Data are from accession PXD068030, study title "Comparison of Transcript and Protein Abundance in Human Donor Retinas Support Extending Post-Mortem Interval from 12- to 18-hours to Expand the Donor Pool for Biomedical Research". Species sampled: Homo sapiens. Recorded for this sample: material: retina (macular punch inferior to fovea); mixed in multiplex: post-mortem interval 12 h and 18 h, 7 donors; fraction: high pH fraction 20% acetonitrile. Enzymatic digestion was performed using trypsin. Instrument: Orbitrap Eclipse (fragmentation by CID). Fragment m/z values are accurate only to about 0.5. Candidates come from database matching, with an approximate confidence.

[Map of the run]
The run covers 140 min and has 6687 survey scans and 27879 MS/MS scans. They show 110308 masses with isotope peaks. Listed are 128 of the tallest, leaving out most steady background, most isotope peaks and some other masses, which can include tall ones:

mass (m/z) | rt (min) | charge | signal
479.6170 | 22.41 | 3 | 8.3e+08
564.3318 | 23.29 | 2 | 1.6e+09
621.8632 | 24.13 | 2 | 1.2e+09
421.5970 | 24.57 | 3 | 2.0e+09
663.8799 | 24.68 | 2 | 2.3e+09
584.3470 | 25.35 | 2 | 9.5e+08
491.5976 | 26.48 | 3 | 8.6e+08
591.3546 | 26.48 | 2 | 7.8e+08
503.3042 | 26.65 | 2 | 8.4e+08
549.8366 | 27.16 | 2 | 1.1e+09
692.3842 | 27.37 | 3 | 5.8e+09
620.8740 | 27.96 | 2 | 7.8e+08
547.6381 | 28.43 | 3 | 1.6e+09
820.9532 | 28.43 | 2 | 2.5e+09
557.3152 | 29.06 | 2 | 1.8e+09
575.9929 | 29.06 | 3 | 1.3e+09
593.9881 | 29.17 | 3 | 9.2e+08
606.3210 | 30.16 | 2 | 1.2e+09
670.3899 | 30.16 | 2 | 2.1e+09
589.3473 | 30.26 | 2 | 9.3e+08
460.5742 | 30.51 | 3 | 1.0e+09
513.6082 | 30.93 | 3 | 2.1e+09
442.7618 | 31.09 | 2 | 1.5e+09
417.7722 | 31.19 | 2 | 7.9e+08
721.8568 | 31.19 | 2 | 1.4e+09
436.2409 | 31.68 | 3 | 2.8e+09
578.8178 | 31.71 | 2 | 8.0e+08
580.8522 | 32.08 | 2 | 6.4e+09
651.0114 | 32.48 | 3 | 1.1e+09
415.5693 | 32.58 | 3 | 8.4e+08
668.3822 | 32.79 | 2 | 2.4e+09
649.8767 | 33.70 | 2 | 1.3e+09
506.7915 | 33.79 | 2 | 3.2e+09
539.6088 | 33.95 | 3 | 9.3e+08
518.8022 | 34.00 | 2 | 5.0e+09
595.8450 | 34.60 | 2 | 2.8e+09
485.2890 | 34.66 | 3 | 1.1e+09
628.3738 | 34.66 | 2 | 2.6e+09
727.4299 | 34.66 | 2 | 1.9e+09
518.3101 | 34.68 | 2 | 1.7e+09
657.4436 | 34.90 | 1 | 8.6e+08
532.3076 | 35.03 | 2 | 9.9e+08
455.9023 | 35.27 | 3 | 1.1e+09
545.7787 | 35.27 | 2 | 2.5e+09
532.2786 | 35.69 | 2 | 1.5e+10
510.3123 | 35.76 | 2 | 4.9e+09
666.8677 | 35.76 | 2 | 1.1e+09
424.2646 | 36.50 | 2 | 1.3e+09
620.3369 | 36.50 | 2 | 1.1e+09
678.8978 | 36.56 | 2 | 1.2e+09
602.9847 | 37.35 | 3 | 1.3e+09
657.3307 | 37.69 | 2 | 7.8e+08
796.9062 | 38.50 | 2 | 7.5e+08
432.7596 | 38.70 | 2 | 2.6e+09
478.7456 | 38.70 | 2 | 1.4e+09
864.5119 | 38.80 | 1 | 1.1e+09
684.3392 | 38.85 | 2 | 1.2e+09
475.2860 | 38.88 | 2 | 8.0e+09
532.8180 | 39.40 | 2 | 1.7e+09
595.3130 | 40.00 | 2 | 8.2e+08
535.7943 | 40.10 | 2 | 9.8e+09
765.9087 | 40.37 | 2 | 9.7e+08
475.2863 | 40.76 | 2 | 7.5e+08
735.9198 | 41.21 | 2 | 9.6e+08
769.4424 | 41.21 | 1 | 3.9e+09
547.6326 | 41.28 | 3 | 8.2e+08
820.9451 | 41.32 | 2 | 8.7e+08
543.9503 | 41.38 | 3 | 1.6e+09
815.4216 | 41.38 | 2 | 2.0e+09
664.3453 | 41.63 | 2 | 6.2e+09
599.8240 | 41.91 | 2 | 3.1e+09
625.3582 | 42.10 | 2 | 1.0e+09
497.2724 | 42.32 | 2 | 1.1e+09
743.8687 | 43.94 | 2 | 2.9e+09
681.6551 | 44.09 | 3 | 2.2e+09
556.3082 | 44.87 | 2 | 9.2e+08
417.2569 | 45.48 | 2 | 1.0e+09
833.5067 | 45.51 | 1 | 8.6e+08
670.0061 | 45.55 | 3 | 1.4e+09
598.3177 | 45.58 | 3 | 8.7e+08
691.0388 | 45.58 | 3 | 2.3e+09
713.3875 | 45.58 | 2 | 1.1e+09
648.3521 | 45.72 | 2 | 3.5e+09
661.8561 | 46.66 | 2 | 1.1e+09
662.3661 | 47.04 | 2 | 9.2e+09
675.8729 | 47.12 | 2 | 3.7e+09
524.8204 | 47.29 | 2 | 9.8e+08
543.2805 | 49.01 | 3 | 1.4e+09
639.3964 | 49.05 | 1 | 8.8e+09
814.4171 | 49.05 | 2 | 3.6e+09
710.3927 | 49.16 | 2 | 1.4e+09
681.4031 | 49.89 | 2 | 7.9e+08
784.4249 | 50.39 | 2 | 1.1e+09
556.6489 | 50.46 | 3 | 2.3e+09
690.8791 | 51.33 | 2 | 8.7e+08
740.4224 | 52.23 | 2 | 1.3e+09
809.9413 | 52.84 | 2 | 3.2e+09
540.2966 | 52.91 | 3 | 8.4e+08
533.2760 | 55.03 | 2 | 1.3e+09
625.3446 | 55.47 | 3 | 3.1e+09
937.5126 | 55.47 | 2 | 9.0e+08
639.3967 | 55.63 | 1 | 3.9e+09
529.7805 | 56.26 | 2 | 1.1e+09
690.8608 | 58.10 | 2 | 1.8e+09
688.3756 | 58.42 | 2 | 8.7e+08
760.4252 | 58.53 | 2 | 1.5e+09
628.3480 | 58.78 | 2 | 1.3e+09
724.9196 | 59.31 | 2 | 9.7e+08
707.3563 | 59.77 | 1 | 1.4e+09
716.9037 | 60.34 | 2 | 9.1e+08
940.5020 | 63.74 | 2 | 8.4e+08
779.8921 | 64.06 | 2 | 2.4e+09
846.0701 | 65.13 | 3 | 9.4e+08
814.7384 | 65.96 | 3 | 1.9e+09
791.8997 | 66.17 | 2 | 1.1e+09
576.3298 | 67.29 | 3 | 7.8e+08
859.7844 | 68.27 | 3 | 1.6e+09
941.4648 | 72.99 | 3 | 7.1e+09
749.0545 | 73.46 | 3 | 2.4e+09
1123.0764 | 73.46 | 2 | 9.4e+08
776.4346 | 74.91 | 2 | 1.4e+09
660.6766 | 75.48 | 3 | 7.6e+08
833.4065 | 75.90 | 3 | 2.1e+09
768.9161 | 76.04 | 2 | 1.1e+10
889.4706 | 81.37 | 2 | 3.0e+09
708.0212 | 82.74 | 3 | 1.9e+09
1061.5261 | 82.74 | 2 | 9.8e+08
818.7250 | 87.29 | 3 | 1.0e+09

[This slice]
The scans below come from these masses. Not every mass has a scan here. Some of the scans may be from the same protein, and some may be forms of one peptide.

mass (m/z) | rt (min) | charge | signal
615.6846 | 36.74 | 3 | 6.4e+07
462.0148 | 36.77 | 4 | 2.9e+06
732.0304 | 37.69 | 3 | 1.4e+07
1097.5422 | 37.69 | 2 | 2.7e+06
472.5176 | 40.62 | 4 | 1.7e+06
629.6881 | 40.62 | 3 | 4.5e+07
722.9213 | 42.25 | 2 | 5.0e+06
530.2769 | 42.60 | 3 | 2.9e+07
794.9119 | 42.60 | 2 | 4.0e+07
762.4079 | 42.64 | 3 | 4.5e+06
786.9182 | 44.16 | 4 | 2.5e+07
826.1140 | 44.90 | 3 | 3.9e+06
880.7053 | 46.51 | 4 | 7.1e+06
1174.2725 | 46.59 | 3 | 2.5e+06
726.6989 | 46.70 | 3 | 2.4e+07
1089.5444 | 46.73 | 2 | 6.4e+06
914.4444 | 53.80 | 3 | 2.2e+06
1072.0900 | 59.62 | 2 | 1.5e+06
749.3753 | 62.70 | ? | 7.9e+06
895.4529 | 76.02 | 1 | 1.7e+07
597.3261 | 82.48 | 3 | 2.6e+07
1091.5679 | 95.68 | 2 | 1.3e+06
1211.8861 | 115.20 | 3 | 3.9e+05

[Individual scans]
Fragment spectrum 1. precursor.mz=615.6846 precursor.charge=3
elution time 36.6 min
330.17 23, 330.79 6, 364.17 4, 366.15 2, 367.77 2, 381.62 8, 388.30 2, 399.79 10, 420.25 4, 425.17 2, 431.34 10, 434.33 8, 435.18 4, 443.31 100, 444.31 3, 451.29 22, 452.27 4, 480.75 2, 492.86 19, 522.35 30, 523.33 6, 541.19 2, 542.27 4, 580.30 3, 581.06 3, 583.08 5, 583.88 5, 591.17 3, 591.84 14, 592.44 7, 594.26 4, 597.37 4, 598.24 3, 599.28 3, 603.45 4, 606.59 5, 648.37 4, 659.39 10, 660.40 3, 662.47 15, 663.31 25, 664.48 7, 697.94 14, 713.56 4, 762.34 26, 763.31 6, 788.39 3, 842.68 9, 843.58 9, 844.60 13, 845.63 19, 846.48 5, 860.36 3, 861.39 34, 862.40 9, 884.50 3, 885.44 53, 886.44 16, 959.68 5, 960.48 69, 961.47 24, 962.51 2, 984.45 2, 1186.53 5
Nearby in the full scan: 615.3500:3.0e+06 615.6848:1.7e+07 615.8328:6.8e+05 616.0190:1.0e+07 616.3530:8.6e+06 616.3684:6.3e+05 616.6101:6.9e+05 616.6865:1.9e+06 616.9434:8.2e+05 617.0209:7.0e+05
Identified fragments: {"y3²⁺": 330.17, "b4²⁺": 381.62, "b1": 420.25, "b5²⁺": 431.34, "y5²⁺": 443.31, "y1": 451.29, "y1 13C": 452.27, "b6²⁺": 480.75, "y6²⁺": 492.86, "y2": 522.35, "y2 13C": 523.33, "y7²⁺": 542.27, "y8²⁺": 591.84, "y3": 659.39, "y3 13C": 660.40, "b9²⁺": 662.47, "b3": 663.31, "b3 13C": 664.48, "b10²⁺": 697.94, "y10²⁺": 713.56, "b4": 762.34, "b4 13C": 763.31, "y4": 788.39, "b5": 861.39, "b5 13C": 862.40, "y5": 885.44, "y5 13C": 886.44, "b6": 960.48, "b6 13C": 961.47, "y6": 984.45, "b8": 1186.53}
Proposed sequence: (tmtpro)-DQDVVVPEHAK(tmtpro) (confidence 99%)

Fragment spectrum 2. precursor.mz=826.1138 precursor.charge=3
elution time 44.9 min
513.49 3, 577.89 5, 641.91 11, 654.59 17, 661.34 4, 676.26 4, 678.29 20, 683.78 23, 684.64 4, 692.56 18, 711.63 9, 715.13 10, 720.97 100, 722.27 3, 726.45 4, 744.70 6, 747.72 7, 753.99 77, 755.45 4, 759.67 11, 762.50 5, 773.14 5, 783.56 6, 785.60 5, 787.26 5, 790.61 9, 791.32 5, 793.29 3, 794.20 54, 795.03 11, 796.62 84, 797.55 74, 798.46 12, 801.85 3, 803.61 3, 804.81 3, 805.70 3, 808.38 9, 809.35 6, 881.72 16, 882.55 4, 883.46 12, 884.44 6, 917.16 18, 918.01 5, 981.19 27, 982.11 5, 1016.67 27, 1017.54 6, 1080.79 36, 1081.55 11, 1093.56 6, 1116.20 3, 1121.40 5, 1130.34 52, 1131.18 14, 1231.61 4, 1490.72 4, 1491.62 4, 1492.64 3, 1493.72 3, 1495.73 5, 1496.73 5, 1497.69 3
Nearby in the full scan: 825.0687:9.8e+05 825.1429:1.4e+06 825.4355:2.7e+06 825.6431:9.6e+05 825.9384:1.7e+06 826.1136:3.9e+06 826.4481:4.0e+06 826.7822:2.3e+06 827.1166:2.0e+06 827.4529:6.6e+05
Identified fragments: {"b7²⁺": 513.49, "b8²⁺": 577.89, "b9²⁺": 641.91, "b16³⁺": 654.59, "b3": 661.34, "b17³⁺": 678.29, "b10-H2O²⁺ or b10-NH3²⁺": 683.78, "b10²⁺": 692.56, "b18³⁺": 720.97, "b19³⁺": 753.99, "b20³⁺": 796.62, "b14²⁺": 881.72, "y9": 883.46, "y9 13C": 884.44, "b15²⁺": 917.16, "b16²⁺": 981.19, "b17²⁺": 1016.67, "b18²⁺": 1080.79, "y11": 1093.56, "b19²⁺": 1130.34}
Proposed sequence: (tmtpro)-RAEGLGHEQTPLPAAQAQVQA (confidence 99%)

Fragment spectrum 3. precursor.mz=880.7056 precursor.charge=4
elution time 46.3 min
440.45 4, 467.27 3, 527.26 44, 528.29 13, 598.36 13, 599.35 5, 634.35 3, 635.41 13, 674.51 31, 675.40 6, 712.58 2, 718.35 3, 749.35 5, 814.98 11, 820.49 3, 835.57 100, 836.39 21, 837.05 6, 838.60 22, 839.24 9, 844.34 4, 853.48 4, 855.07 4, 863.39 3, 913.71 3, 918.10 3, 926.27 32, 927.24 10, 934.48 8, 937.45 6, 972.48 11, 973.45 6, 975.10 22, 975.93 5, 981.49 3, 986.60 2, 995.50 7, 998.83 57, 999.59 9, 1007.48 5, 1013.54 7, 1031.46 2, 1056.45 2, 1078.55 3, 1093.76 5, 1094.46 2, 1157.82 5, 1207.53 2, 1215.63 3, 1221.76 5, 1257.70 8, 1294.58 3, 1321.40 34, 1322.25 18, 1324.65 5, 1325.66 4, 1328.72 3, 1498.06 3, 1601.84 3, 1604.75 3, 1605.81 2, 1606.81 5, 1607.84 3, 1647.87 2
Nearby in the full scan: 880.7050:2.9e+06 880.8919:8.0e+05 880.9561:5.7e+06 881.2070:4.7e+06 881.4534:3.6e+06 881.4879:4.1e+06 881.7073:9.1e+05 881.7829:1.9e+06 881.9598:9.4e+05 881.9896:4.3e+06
Identified fragments: {"y5": 527.26, "y5 13C": 528.29, "y6": 598.36, "y6 13C": 599.35, "b10²⁺": 674.51, "b13²⁺": 835.57, "y18²⁺": 926.27, "b16-NH3²⁺ or b16-H2O²⁺": 972.48, "y10": 1007.48, "y11": 1078.55, "b18²⁺": 1093.76, "b19²⁺": 1157.82, "b20²⁺": 1221.76, "b22²⁺": 1321.40}
Proposed sequence: (tmtpro)-YSEATEHPGAPPQPPPPQQQAQPALAPPSAR (confidence 90%)

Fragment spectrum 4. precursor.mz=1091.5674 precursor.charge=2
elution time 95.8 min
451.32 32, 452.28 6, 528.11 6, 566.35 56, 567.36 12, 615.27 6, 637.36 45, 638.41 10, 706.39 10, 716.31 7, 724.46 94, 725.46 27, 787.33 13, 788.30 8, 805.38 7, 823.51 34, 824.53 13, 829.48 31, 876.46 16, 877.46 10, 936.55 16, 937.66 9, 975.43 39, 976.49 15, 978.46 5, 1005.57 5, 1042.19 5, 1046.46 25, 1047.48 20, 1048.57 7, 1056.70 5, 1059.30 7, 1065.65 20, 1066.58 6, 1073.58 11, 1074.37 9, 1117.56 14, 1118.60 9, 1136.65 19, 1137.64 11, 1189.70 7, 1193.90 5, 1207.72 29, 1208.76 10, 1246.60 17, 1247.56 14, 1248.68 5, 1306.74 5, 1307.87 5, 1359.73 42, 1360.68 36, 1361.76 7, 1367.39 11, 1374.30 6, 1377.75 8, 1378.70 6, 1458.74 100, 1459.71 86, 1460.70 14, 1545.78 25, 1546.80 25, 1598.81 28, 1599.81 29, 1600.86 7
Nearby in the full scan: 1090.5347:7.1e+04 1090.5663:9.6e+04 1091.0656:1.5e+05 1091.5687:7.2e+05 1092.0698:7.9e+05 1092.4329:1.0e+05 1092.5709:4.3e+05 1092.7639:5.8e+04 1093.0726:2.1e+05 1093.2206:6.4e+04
Identified fragments: {"y1": 451.32, "y1 13C": 452.28, "y2": 566.35, "y2 13C": 567.36, "b6-H2O": 615.27, "y3": 637.36, "y3 13C": 638.41, "y4-H2O or a7": 706.39, "b7-H2O": 716.31, "y4": 724.46, "y4 13C": 725.46, "b8-H2O": 787.33, "b8": 805.38, "y5": 823.51, "y5 13C": 824.53, "b9": 876.46, "b9 13C": 877.46, "y6": 936.55, "y6 13C": 937.66, "b10": 975.43, "b10 13C": 976.49, "b11": 1046.46, "b11 13C": 1047.48, "y7": 1065.65, "y7 13C": 1066.58, "b12": 1117.56, "b12 13C": 1118.60, "y8": 1136.65, "y8 13C": 1137.64, "y9-H2O": 1189.70, "y9": 1207.72, "y9 13C": 1208.76, "b13": 1246.60, "b13 13C": 1247.56, "y10": 1306.74, "y10 13C": 1307.87, "b14": 1359.73, "b14 13C": 1360.68, "y11": 1377.75, "y11 13C": 1378.70, "b15": 1458.74, "b15 13C": 1459.71, "b16": 1545.78, "b16 13C": 1546.80, "b17-H2O": 1598.81, "b17-H2O 13C": 1599.81}
Proposed sequence: (ac)-AMESTATAAVAAELVSADK(tmtpro) (confidence 99%)

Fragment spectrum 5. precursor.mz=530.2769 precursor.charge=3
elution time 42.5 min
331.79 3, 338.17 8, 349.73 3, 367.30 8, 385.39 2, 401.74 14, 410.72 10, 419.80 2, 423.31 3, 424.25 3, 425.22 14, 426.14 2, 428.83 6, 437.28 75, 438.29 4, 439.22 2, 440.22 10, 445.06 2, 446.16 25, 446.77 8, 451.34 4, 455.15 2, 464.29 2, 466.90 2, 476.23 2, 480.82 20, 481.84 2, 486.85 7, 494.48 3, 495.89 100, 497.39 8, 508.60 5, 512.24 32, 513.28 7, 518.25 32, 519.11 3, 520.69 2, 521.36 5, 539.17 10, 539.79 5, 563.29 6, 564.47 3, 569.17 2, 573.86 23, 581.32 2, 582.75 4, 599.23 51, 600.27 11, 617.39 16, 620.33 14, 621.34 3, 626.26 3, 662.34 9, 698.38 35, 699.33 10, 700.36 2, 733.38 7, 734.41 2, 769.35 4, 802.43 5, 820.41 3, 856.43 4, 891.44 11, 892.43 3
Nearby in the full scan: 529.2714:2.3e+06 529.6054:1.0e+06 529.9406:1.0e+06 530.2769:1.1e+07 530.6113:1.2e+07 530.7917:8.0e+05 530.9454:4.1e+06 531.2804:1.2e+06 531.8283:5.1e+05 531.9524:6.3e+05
Identified fragments: {"y2": 338.17, "y6²⁺": 349.73, "b5²⁺": 410.72, "y3": 425.22, "y3 13C": 426.14, "y8²⁺": 428.83, "b6-H2O²⁺": 437.28, "b6²⁺": 446.16, "y9²⁺": 464.29, "b7²⁺": 495.89, "y4": 512.24, "y4 13C": 513.28, "b8²⁺": 539.17, "b2": 563.29, "b9-H2O²⁺": 573.86, "b9²⁺": 582.75, "y5": 599.23, "y5 13C": 600.27, "b10-H2O²⁺": 617.39, "b10²⁺": 626.26, "b3": 662.34, "y6": 698.38, "y6 13C": 699.33, "b4": 733.38, "b4 13C": 734.41, "y7": 769.35, "b5-H2O": 802.43, "b5": 820.41, "y8": 856.43, "b6": 891.44, "b6 13C": 892.43}
Proposed sequence: (tmtpro)-EEVASAVSSSYR (confidence 99%)

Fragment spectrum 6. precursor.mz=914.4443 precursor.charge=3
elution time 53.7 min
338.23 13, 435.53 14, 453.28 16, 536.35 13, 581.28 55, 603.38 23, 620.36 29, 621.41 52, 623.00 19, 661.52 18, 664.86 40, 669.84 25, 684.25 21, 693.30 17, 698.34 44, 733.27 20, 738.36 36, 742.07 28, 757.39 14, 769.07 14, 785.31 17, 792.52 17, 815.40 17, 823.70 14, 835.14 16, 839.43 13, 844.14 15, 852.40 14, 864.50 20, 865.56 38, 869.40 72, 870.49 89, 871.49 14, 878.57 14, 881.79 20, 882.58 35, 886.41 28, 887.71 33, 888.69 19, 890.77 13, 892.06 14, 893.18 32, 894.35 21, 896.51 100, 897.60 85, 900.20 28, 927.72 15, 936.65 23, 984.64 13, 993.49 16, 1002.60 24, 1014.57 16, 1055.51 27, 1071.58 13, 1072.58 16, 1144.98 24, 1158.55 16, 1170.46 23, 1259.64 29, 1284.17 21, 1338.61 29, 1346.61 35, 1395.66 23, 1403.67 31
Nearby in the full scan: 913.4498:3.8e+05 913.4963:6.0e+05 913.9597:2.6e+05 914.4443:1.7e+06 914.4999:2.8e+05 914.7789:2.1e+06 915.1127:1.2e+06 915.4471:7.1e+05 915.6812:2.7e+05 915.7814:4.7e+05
Identified fragments: {"y2": 338.23, "y3": 453.28, "y4": 581.28, "b4": 603.38, "y10²⁺ or b12-H2O²⁺": 621.41, "b13-H2O²⁺": 664.86, "y11²⁺": 669.84, "y12²⁺": 698.34, "y5": 738.36, "y13²⁺ or b15-H2O²⁺": 742.07, "b6": 757.39, "y14²⁺": 792.52, "b17²⁺": 844.14, "y6-NH3 or b7-H2O": 852.40, "y16²⁺": 864.50, "y6": 869.40, "b7": 870.49, "b7 13C": 871.49, "b18-H2O²⁺": 878.57, "b18²⁺": 887.71, "y18²⁺": 936.65, "b20²⁺": 1002.60, "b9": 1014.57, "y8": 1055.51, "b10": 1071.58, "b22²⁺": 1144.98, "b11": 1158.55, "y9": 1170.46, "b12": 1259.64, "b24²⁺": 1284.17, "y11": 1338.61, "b13": 1346.61, "y12": 1395.66, "b14": 1403.67}
Proposed sequence: (tmtpro)-SGPGPGLGSGSTSGPADSVMR(cit)QDYR (confidence 90%)

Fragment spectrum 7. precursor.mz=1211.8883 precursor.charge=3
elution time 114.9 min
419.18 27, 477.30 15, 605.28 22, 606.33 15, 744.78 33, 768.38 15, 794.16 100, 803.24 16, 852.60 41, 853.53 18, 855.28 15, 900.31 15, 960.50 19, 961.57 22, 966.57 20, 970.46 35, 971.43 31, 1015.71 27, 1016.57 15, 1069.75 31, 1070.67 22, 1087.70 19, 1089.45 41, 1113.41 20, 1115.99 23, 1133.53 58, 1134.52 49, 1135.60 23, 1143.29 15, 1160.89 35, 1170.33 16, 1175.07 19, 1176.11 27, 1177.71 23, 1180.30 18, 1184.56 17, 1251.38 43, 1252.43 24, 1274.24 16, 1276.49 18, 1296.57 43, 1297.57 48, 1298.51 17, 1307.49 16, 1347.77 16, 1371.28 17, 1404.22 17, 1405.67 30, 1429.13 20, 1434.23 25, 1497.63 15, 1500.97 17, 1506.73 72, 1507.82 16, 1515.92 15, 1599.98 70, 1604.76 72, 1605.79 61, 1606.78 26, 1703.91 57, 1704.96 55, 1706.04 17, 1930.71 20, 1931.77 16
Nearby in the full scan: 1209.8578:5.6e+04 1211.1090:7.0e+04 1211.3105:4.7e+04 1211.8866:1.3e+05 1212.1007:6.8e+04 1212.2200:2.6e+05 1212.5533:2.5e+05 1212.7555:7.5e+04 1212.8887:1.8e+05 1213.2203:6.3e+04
Identified fragments: {"y3": 419.18, "b2": 477.30, "y5": 605.28, "y6": 768.38, "b13²⁺": 852.60, "y7": 855.28, "b7": 960.50, "y8": 970.46, "y17²⁺": 1015.71, "b17²⁺": 1069.75, "b8": 1089.45, "b18²⁺": 1113.41, "y19²⁺": 1115.99, "y9": 1133.53, "y9 13C": 1134.52, "b19-H2O²⁺": 1160.89, "y20²⁺": 1180.30, "b20²⁺": 1251.38, "y10": 1296.57, "b12": 1604.76, "b12 13C": 1605.79, "b13": 1703.91, "b13 13C": 1704.96, "y16": 1930.71, "y16 13C": 1931.77}
Proposed sequence: (tmtpro)-GDPGSLEEWETVVGDDFSLYYDSYSVDER (confidence 99%)

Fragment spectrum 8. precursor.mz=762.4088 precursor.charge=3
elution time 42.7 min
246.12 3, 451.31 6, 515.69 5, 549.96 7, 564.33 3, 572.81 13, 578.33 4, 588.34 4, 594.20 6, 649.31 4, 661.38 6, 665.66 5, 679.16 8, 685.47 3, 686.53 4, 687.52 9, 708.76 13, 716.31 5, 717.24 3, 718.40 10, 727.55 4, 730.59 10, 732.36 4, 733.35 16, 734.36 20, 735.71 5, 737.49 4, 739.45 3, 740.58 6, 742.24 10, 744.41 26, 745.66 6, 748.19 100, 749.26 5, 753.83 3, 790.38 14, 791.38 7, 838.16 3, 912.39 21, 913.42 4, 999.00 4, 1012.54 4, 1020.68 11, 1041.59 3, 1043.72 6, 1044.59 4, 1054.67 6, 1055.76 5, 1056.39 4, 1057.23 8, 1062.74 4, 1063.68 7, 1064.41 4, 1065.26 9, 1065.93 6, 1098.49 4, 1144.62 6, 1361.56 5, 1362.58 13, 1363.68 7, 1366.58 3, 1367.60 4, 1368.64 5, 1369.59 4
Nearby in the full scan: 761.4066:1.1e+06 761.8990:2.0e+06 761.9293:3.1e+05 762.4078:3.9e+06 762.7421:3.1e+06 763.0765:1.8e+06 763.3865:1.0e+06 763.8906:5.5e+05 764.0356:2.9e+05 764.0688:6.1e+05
Identified fragments: {"y2": 246.12, "b5²⁺": 451.31, "y10²⁺": 549.96, "y6": 588.34, "b3": 686.53, "b8²⁺": 687.52, "y7": 716.31, "y13-H2O²⁺": 748.19, "y9": 912.39, "y9 13C": 913.42, "b6-H2O": 1012.54, "b15²⁺": 1020.68, "y10": 1098.49}
Proposed sequence: (tmtpro)-RPQSQER(cit)WPVQAAAEAR (confidence 80%); alternatively (tmtpro)-RPQSQ(deam)ERWPVQAAAEAR (confidence 10%); alternatively something unlisted (confidence 10%)
Same sequence; the site is what is uncertain.

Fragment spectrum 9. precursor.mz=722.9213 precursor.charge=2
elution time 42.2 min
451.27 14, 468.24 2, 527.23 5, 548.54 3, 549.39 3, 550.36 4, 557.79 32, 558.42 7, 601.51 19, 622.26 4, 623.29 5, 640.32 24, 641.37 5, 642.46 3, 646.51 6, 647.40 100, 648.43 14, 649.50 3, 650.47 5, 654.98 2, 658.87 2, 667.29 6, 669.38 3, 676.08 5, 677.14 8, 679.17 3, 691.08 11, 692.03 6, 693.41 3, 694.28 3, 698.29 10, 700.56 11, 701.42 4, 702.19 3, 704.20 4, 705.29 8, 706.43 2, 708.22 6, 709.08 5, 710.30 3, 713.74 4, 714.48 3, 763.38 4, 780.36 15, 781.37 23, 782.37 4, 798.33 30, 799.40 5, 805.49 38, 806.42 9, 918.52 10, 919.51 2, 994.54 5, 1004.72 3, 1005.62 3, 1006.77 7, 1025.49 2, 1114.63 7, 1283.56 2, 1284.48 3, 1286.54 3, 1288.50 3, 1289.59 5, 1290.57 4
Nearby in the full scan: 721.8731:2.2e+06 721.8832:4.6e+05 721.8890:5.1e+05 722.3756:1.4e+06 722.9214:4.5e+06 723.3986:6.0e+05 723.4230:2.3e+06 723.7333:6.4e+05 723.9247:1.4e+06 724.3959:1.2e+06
Identified fragments: {"y1": 451.27, "b5": 527.23, "y2": 550.36, "y8²⁺": 557.79, "y9²⁺": 601.51, "b6-H2O": 622.26, "b6-NH3": 623.29, "b6": 640.32, "b6 13C": 641.37, "y3": 647.40, "y3 13C": 648.43, "y4-H2O": 700.56, "b8-H2O": 780.36, "b8-NH3": 781.37, "b8-NH3 13C": 782.37, "b8": 798.33, "b8 13C": 799.40, "y5": 805.49, "y5 13C": 806.42, "y6": 918.52, "y6 13C": 919.51, "b10": 994.54, "y8": 1114.63}
Proposed sequence: NESPVISAPVK(tmtpro) (confidence 99%)

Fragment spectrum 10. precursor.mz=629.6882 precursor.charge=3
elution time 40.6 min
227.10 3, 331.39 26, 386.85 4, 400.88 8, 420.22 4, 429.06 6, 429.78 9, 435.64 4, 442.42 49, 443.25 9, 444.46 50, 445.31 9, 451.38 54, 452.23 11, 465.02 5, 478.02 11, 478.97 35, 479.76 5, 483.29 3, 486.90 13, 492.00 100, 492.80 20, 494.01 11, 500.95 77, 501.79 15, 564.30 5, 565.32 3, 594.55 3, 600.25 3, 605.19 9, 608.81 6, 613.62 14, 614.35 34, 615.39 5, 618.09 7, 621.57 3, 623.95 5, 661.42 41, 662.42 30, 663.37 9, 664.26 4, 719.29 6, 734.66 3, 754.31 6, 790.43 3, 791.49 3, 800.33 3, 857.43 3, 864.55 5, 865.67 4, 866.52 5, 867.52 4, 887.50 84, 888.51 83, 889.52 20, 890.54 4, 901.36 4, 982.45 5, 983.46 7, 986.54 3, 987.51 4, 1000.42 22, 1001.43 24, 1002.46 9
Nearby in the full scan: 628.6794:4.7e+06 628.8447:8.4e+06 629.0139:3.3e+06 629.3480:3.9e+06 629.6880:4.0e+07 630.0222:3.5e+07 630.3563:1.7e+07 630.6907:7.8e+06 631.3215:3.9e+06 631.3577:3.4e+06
Identified fragments: {"y3²⁺": 331.39, "b4²⁺": 400.88, "b1": 420.22, "b5-H2O²⁺": 442.42, "y5²⁺": 444.46, "y1 or b5²⁺": 451.38, "b6-H2O²⁺": 492.00, "b6²⁺": 500.95, "y2": 564.30, "b8-H2O²⁺ or b8-NH3²⁺": 605.19, "y3": 661.42, "y10²⁺": 734.66, "y4": 790.43, "b4": 800.33, "y5": 887.50, "b5": 901.36, "b6-H2O": 982.45, "y6": 986.54, "b6": 1000.42}
Proposed sequence: (tmtpro)-DQDHTVPEPLK(tmtpro) (confidence 99%)

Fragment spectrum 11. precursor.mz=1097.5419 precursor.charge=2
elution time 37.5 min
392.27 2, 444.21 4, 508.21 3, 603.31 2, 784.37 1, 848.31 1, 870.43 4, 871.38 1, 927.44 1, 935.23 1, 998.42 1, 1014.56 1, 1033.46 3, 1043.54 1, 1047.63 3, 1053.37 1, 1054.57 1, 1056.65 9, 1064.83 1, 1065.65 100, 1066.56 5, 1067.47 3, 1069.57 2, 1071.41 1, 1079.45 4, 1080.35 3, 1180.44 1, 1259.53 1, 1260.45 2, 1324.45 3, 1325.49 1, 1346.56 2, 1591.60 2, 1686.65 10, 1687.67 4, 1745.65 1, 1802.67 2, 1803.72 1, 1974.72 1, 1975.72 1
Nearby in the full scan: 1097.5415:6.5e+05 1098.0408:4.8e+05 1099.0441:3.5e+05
Relative to scan 6, the neutral mass is about 547.24 Da lighter. Recurring here: scan 6's b7, b10, b12 and b13. Shifted by that mass: that scan's y8 to 508.21 (y4 here), y12 to 848.31 (y8 here).
Identified fragments: {"y4": 508.21, "y8": 848.31, "b7": 870.43, "b7 13C": 871.38, "b8": 927.44, "b10": 1071.41, "b12": 1259.53, "y14": 1324.45, "y14 13C": 1325.49, "b13": 1346.56, "b17": 1686.65, "b17 13C": 1687.67, "y20": 1802.67, "y20 13C": 1803.72}
Proposed sequence: (tmtpro)-SGPGPGLGSGSTSGPADSVM(ox)R (confidence 99%)

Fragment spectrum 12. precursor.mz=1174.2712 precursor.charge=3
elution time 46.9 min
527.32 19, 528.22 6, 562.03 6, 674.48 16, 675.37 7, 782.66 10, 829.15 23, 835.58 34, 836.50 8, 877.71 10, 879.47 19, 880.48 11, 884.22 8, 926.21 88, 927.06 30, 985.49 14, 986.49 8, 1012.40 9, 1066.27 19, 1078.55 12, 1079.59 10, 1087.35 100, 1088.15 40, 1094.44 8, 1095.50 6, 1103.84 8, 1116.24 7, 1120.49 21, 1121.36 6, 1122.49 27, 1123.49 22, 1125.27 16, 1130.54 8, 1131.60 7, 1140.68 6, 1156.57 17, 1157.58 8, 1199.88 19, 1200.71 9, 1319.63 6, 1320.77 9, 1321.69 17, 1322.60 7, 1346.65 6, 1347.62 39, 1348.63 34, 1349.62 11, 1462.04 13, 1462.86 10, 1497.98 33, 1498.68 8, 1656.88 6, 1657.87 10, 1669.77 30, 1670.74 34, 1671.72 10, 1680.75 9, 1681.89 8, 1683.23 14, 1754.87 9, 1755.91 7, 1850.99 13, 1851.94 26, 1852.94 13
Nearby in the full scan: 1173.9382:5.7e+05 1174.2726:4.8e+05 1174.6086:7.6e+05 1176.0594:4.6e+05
Identified fragments: {"y5 or a2": 527.32, "b7²⁺": 562.03, "b10²⁺": 674.48, "y16²⁺": 829.15, "b13²⁺": 835.58, "y17²⁺": 877.71, "y9": 879.47, "y9 13C": 880.48, "y18²⁺": 926.21, "b6": 985.49, "b6 13C": 986.49, "y11": 1078.55, "y11 13C": 1079.59, "y21²⁺": 1087.35, "a7": 1094.44, "b7": 1122.49, "b7 13C": 1123.49, "y24²⁺": 1199.88, "a10": 1319.63, "b10": 1347.62, "b10 13C": 1348.63, "b25²⁺": 1462.04, "y16": 1656.88, "b13": 1669.77, "b13 13C": 1670.74, "y18": 1850.99}
Proposed sequence: (tmtpro)-YSEATEHPGAPPQPPPPQQQAQPALAPPSAR with an M+1 precursor (confidence 70%); alternatively (tmtpro)-YSEATEHPGAPPQPPPPQQQ(deam)AQPALAPPSAR (confidence 5%); alternatively (tmtpro)-YSEATEHPGAPPQPPPPQQQAQ(deam)PALAPPSAR (confidence 5%); alternatively something unlisted (confidence 20%)

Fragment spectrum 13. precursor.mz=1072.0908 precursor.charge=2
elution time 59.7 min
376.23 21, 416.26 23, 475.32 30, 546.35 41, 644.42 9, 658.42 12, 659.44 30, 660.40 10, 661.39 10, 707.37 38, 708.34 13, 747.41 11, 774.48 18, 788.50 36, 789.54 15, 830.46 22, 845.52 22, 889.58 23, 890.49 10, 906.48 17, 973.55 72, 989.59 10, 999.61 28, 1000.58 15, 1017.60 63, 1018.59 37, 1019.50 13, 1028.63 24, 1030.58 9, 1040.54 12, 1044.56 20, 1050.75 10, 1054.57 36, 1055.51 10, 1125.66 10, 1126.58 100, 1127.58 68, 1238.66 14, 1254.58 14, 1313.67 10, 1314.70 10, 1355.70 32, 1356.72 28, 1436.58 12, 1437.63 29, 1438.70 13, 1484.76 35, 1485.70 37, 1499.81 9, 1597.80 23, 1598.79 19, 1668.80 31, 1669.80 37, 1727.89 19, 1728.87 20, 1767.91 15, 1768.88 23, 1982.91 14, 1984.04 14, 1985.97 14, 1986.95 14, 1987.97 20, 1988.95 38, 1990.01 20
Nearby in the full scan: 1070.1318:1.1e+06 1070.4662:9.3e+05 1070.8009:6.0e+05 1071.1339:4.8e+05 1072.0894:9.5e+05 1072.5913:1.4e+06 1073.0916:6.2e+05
Identified fragments: {"b1": 376.23, "y4": 416.26, "b2": 475.32, "b3": 546.35, "y6": 644.42, "b4": 659.44, "b4 13C": 660.40, "b5": 788.50, "b5 13C": 789.54, "y8": 830.46, "b6": 889.58, "b6 13C": 890.49, "a7": 989.59, "b7-H2O": 999.61, "b7": 1017.60, "b7 13C": 1018.59, "y11": 1126.58, "y11 13C": 1127.58, "y12": 1254.58, "b10": 1313.67, "b10 13C": 1314.70, "y13": 1355.70, "y13 13C": 1356.72, "y14": 1484.76, "y14 13C": 1485.70, "b12": 1499.81, "y15": 1597.80, "y15 13C": 1598.79, "y16": 1668.80, "y16 13C": 1669.80, "b14": 1727.89, "b14 13C": 1728.87, "y17": 1767.91}
Proposed sequence: (tmtpro)-AVAIETQPAQGELDAVAR (confidence 99%)

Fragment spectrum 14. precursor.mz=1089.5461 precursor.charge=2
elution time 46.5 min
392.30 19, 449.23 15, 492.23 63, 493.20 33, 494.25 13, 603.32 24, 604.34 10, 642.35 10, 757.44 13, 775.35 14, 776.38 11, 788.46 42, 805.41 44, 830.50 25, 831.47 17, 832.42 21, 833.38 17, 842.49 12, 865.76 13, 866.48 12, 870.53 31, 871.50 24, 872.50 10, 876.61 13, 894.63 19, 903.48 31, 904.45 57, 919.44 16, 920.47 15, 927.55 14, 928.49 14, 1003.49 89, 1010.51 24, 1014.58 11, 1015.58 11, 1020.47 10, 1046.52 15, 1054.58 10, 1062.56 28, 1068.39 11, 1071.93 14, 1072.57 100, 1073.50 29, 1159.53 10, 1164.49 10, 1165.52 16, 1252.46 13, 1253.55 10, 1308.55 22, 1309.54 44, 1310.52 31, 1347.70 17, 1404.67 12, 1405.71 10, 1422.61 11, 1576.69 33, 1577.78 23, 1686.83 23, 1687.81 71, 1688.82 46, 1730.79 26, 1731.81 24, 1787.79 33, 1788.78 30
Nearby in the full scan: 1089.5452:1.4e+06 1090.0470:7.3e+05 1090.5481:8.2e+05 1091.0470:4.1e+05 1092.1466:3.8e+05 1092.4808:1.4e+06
Compared with scan 11, the neutral mass is about 15.99 Da lighter. The peaks in common include scan 11's b7, b8 and b17. Moved by the same mass: that scan's y4 to 492.23, y8 to 832.42, y14 to 1308.55.
Identified fragments: {"b1": 392.30, "b2": 449.23, "y4": 492.23, "b4": 603.32, "b4 13C": 604.34, "b6": 757.44, "y7": 775.35, "y17²⁺": 788.46, "y8": 832.42, "a7": 842.49, "b7": 870.53, "y9": 919.44, "b8": 927.55, "b9": 1014.58, "y10": 1020.47, "y12": 1164.49, "y14": 1308.55, "y15-NH3": 1404.67, "y15-NH3 13C": 1405.71, "b17": 1686.83}
Proposed sequence: (tmtpro)-SGPGPGLGSGSTSGPADSVMR (confidence 99%)

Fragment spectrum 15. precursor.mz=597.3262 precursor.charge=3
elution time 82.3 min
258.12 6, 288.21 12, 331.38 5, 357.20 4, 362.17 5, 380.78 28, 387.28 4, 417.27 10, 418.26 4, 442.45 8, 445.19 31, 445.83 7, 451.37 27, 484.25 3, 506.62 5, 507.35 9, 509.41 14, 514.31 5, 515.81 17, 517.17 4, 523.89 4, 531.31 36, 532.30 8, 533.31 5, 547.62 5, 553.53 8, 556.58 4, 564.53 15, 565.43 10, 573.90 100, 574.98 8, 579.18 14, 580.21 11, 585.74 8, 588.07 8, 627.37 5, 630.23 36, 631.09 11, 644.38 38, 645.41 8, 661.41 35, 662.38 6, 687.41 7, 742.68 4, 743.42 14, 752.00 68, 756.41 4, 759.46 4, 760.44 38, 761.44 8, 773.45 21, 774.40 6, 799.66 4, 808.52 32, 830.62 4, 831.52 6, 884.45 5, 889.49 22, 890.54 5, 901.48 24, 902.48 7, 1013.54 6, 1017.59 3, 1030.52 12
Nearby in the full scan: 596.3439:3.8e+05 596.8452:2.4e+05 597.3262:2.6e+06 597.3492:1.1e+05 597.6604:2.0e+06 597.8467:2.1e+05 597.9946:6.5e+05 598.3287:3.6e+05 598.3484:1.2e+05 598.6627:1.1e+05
Identified fragments: {"y2": 288.21, "b4²⁺": 380.78, "y6²⁺": 387.28, "y3": 417.27, "y7-H2O²⁺": 442.45, "y7²⁺": 451.37, "b6²⁺": 509.41, "y4-NH3": 514.31, "y8²⁺": 515.81, "y4": 531.31, "y4 13C": 532.30, "b7²⁺": 573.90, "y5-NH3": 627.37, "b8²⁺": 630.23, "y5": 644.38, "y5 13C": 645.41, "b3": 661.41, "b3 13C": 662.38, "b10²⁺": 752.00, "y6-NH3": 756.41, "b4": 760.44, "b4 13C": 761.44, "y6": 773.45, "y6 13C": 774.40, "b11²⁺": 808.52, "y7-NH3": 884.45, "b5": 889.49, "b5 13C": 890.54, "y7": 901.48, "y7 13C": 902.48, "y8-NH3": 1013.54, "b6": 1017.59, "y8": 1030.52}
Proposed sequence: (tmtpro)-LDQVEQELNELR (confidence 99%)

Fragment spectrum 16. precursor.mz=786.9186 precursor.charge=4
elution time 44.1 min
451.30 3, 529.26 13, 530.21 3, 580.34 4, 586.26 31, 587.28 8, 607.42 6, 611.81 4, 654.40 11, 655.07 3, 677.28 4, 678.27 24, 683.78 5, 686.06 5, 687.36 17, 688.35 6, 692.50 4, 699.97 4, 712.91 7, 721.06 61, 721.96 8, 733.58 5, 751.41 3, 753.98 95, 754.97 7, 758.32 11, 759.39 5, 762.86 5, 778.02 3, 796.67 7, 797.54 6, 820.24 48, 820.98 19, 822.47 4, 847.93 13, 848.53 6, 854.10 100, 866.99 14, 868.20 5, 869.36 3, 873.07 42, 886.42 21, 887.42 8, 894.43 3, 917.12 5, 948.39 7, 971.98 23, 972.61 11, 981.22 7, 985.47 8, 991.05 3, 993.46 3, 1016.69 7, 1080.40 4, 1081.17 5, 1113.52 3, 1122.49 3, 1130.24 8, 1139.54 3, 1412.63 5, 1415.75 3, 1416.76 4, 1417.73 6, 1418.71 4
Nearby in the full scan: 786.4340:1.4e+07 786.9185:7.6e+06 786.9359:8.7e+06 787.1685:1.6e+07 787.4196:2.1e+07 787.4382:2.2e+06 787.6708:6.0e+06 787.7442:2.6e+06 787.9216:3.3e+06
Compared with scan 2, the neutral mass is about 668.33 Da heavier. The peaks in common include scan 2's b15²⁺, b16²⁺, b16³⁺, b17²⁺, b17³⁺, b18³⁺, b19²⁺ and b19³⁺.
Identified fragments: {"y5": 529.26, "y5 13C": 530.21, "y6": 586.26, "y6 13C": 587.28, "b16³⁺": 654.40, "b17³⁺": 678.27, "y7": 687.36, "y7 13C": 688.35, "b18³⁺": 721.06, "b19³⁺": 753.98, "y8": 758.32, "y8 13C": 759.39, "b21³⁺": 820.24, "b22³⁺": 854.10, "y9": 886.42, "y9 13C": 887.42, "b15²⁺": 917.12, "b16-H2O²⁺ or b26³⁺": 971.98, "b16²⁺": 981.22, "y10": 985.47, "b17²⁺": 1016.69, "y11": 1113.52, "b19²⁺": 1130.24}
Proposed sequence: (tmtpro)-RAEGLGHEQTPLPAAQAQVQATGPEAGR (confidence 99%)

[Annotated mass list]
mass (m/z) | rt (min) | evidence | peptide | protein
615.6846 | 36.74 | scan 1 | (tmtpro)-DQDVVVPEHAK(tmtpro) | MAP6
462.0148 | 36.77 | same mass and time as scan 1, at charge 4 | (tmtpro)-DQDVVVPEHAK(tmtpro) | MAP6
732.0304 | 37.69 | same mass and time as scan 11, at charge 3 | (tmtpro)-SGPGPGLGSGSTSGPADSVM(ox)R | MAP6
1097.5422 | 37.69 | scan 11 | (tmtpro)-SGPGPGLGSGSTSGPADSVM(ox)R | MAP6
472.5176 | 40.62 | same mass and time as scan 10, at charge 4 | (tmtpro)-DQDHTVPEPLK(tmtpro) | MAP6
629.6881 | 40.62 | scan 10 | (tmtpro)-DQDHTVPEPLK(tmtpro) | MAP6
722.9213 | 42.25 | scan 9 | NESPVISAPVK(tmtpro) | MAP6
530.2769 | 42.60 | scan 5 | (tmtpro)-EEVASAVSSSYR | MAP6
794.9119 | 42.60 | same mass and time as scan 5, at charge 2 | (tmtpro)-EEVASAVSSSYR | MAP6
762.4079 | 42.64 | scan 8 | (tmtpro)-RPQSQER(cit)WPVQAAAEAR (site uncertain) | MAP6
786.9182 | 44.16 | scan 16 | (tmtpro)-RAEGLGHEQTPLPAAQAQVQATGPEAGR | MAP6
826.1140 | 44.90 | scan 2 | (tmtpro)-RAEGLGHEQTPLPAAQAQVQA | MAP6
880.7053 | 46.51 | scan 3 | (tmtpro)-YSEATEHPGAPPQPPPPQQQAQPALAPPSAR | MAP6
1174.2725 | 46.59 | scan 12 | (tmtpro)-YSEATEHPGAPPQPPPPQQQAQPALAPPSAR with an M+1 precursor (uncertain) | MAP6, if the peptide is right
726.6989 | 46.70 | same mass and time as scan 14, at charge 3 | (tmtpro)-SGPGPGLGSGSTSGPADSVMR | MAP6
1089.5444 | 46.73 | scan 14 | (tmtpro)-SGPGPGLGSGSTSGPADSVMR | MAP6
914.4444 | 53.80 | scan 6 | (tmtpro)-SGPGPGLGSGSTSGPADSVMR(cit)QDYR | MAP6
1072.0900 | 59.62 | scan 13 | (tmtpro)-AVAIETQPAQGELDAVAR | MAP6
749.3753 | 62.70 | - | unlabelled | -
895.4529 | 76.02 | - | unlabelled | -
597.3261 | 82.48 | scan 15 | (tmtpro)-LDQVEQELNELR | SMC3
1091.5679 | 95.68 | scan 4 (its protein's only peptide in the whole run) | (ac)-AMESTATAAVAAELVSADK(tmtpro) | NASP (rests on one peptide)
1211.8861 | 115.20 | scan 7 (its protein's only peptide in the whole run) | (tmtpro)-GDPGSLEEWETVVGDDFSLYYDSYSVDER | EHMT2 (rests on one peptide)

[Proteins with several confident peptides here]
- Scans 1, 2, 3, 5, 6, 8, 9, 10, 11, 13, 14 and 16: 11 peptides of Microtubule-associated protein 6 (MAP6, Q96JE9). These scans cover residues 33-81, 102-126, 197-213, 250-277, 291-302, 506-527 and 682-692 of its 813 residues. Scan 12 may belong here too.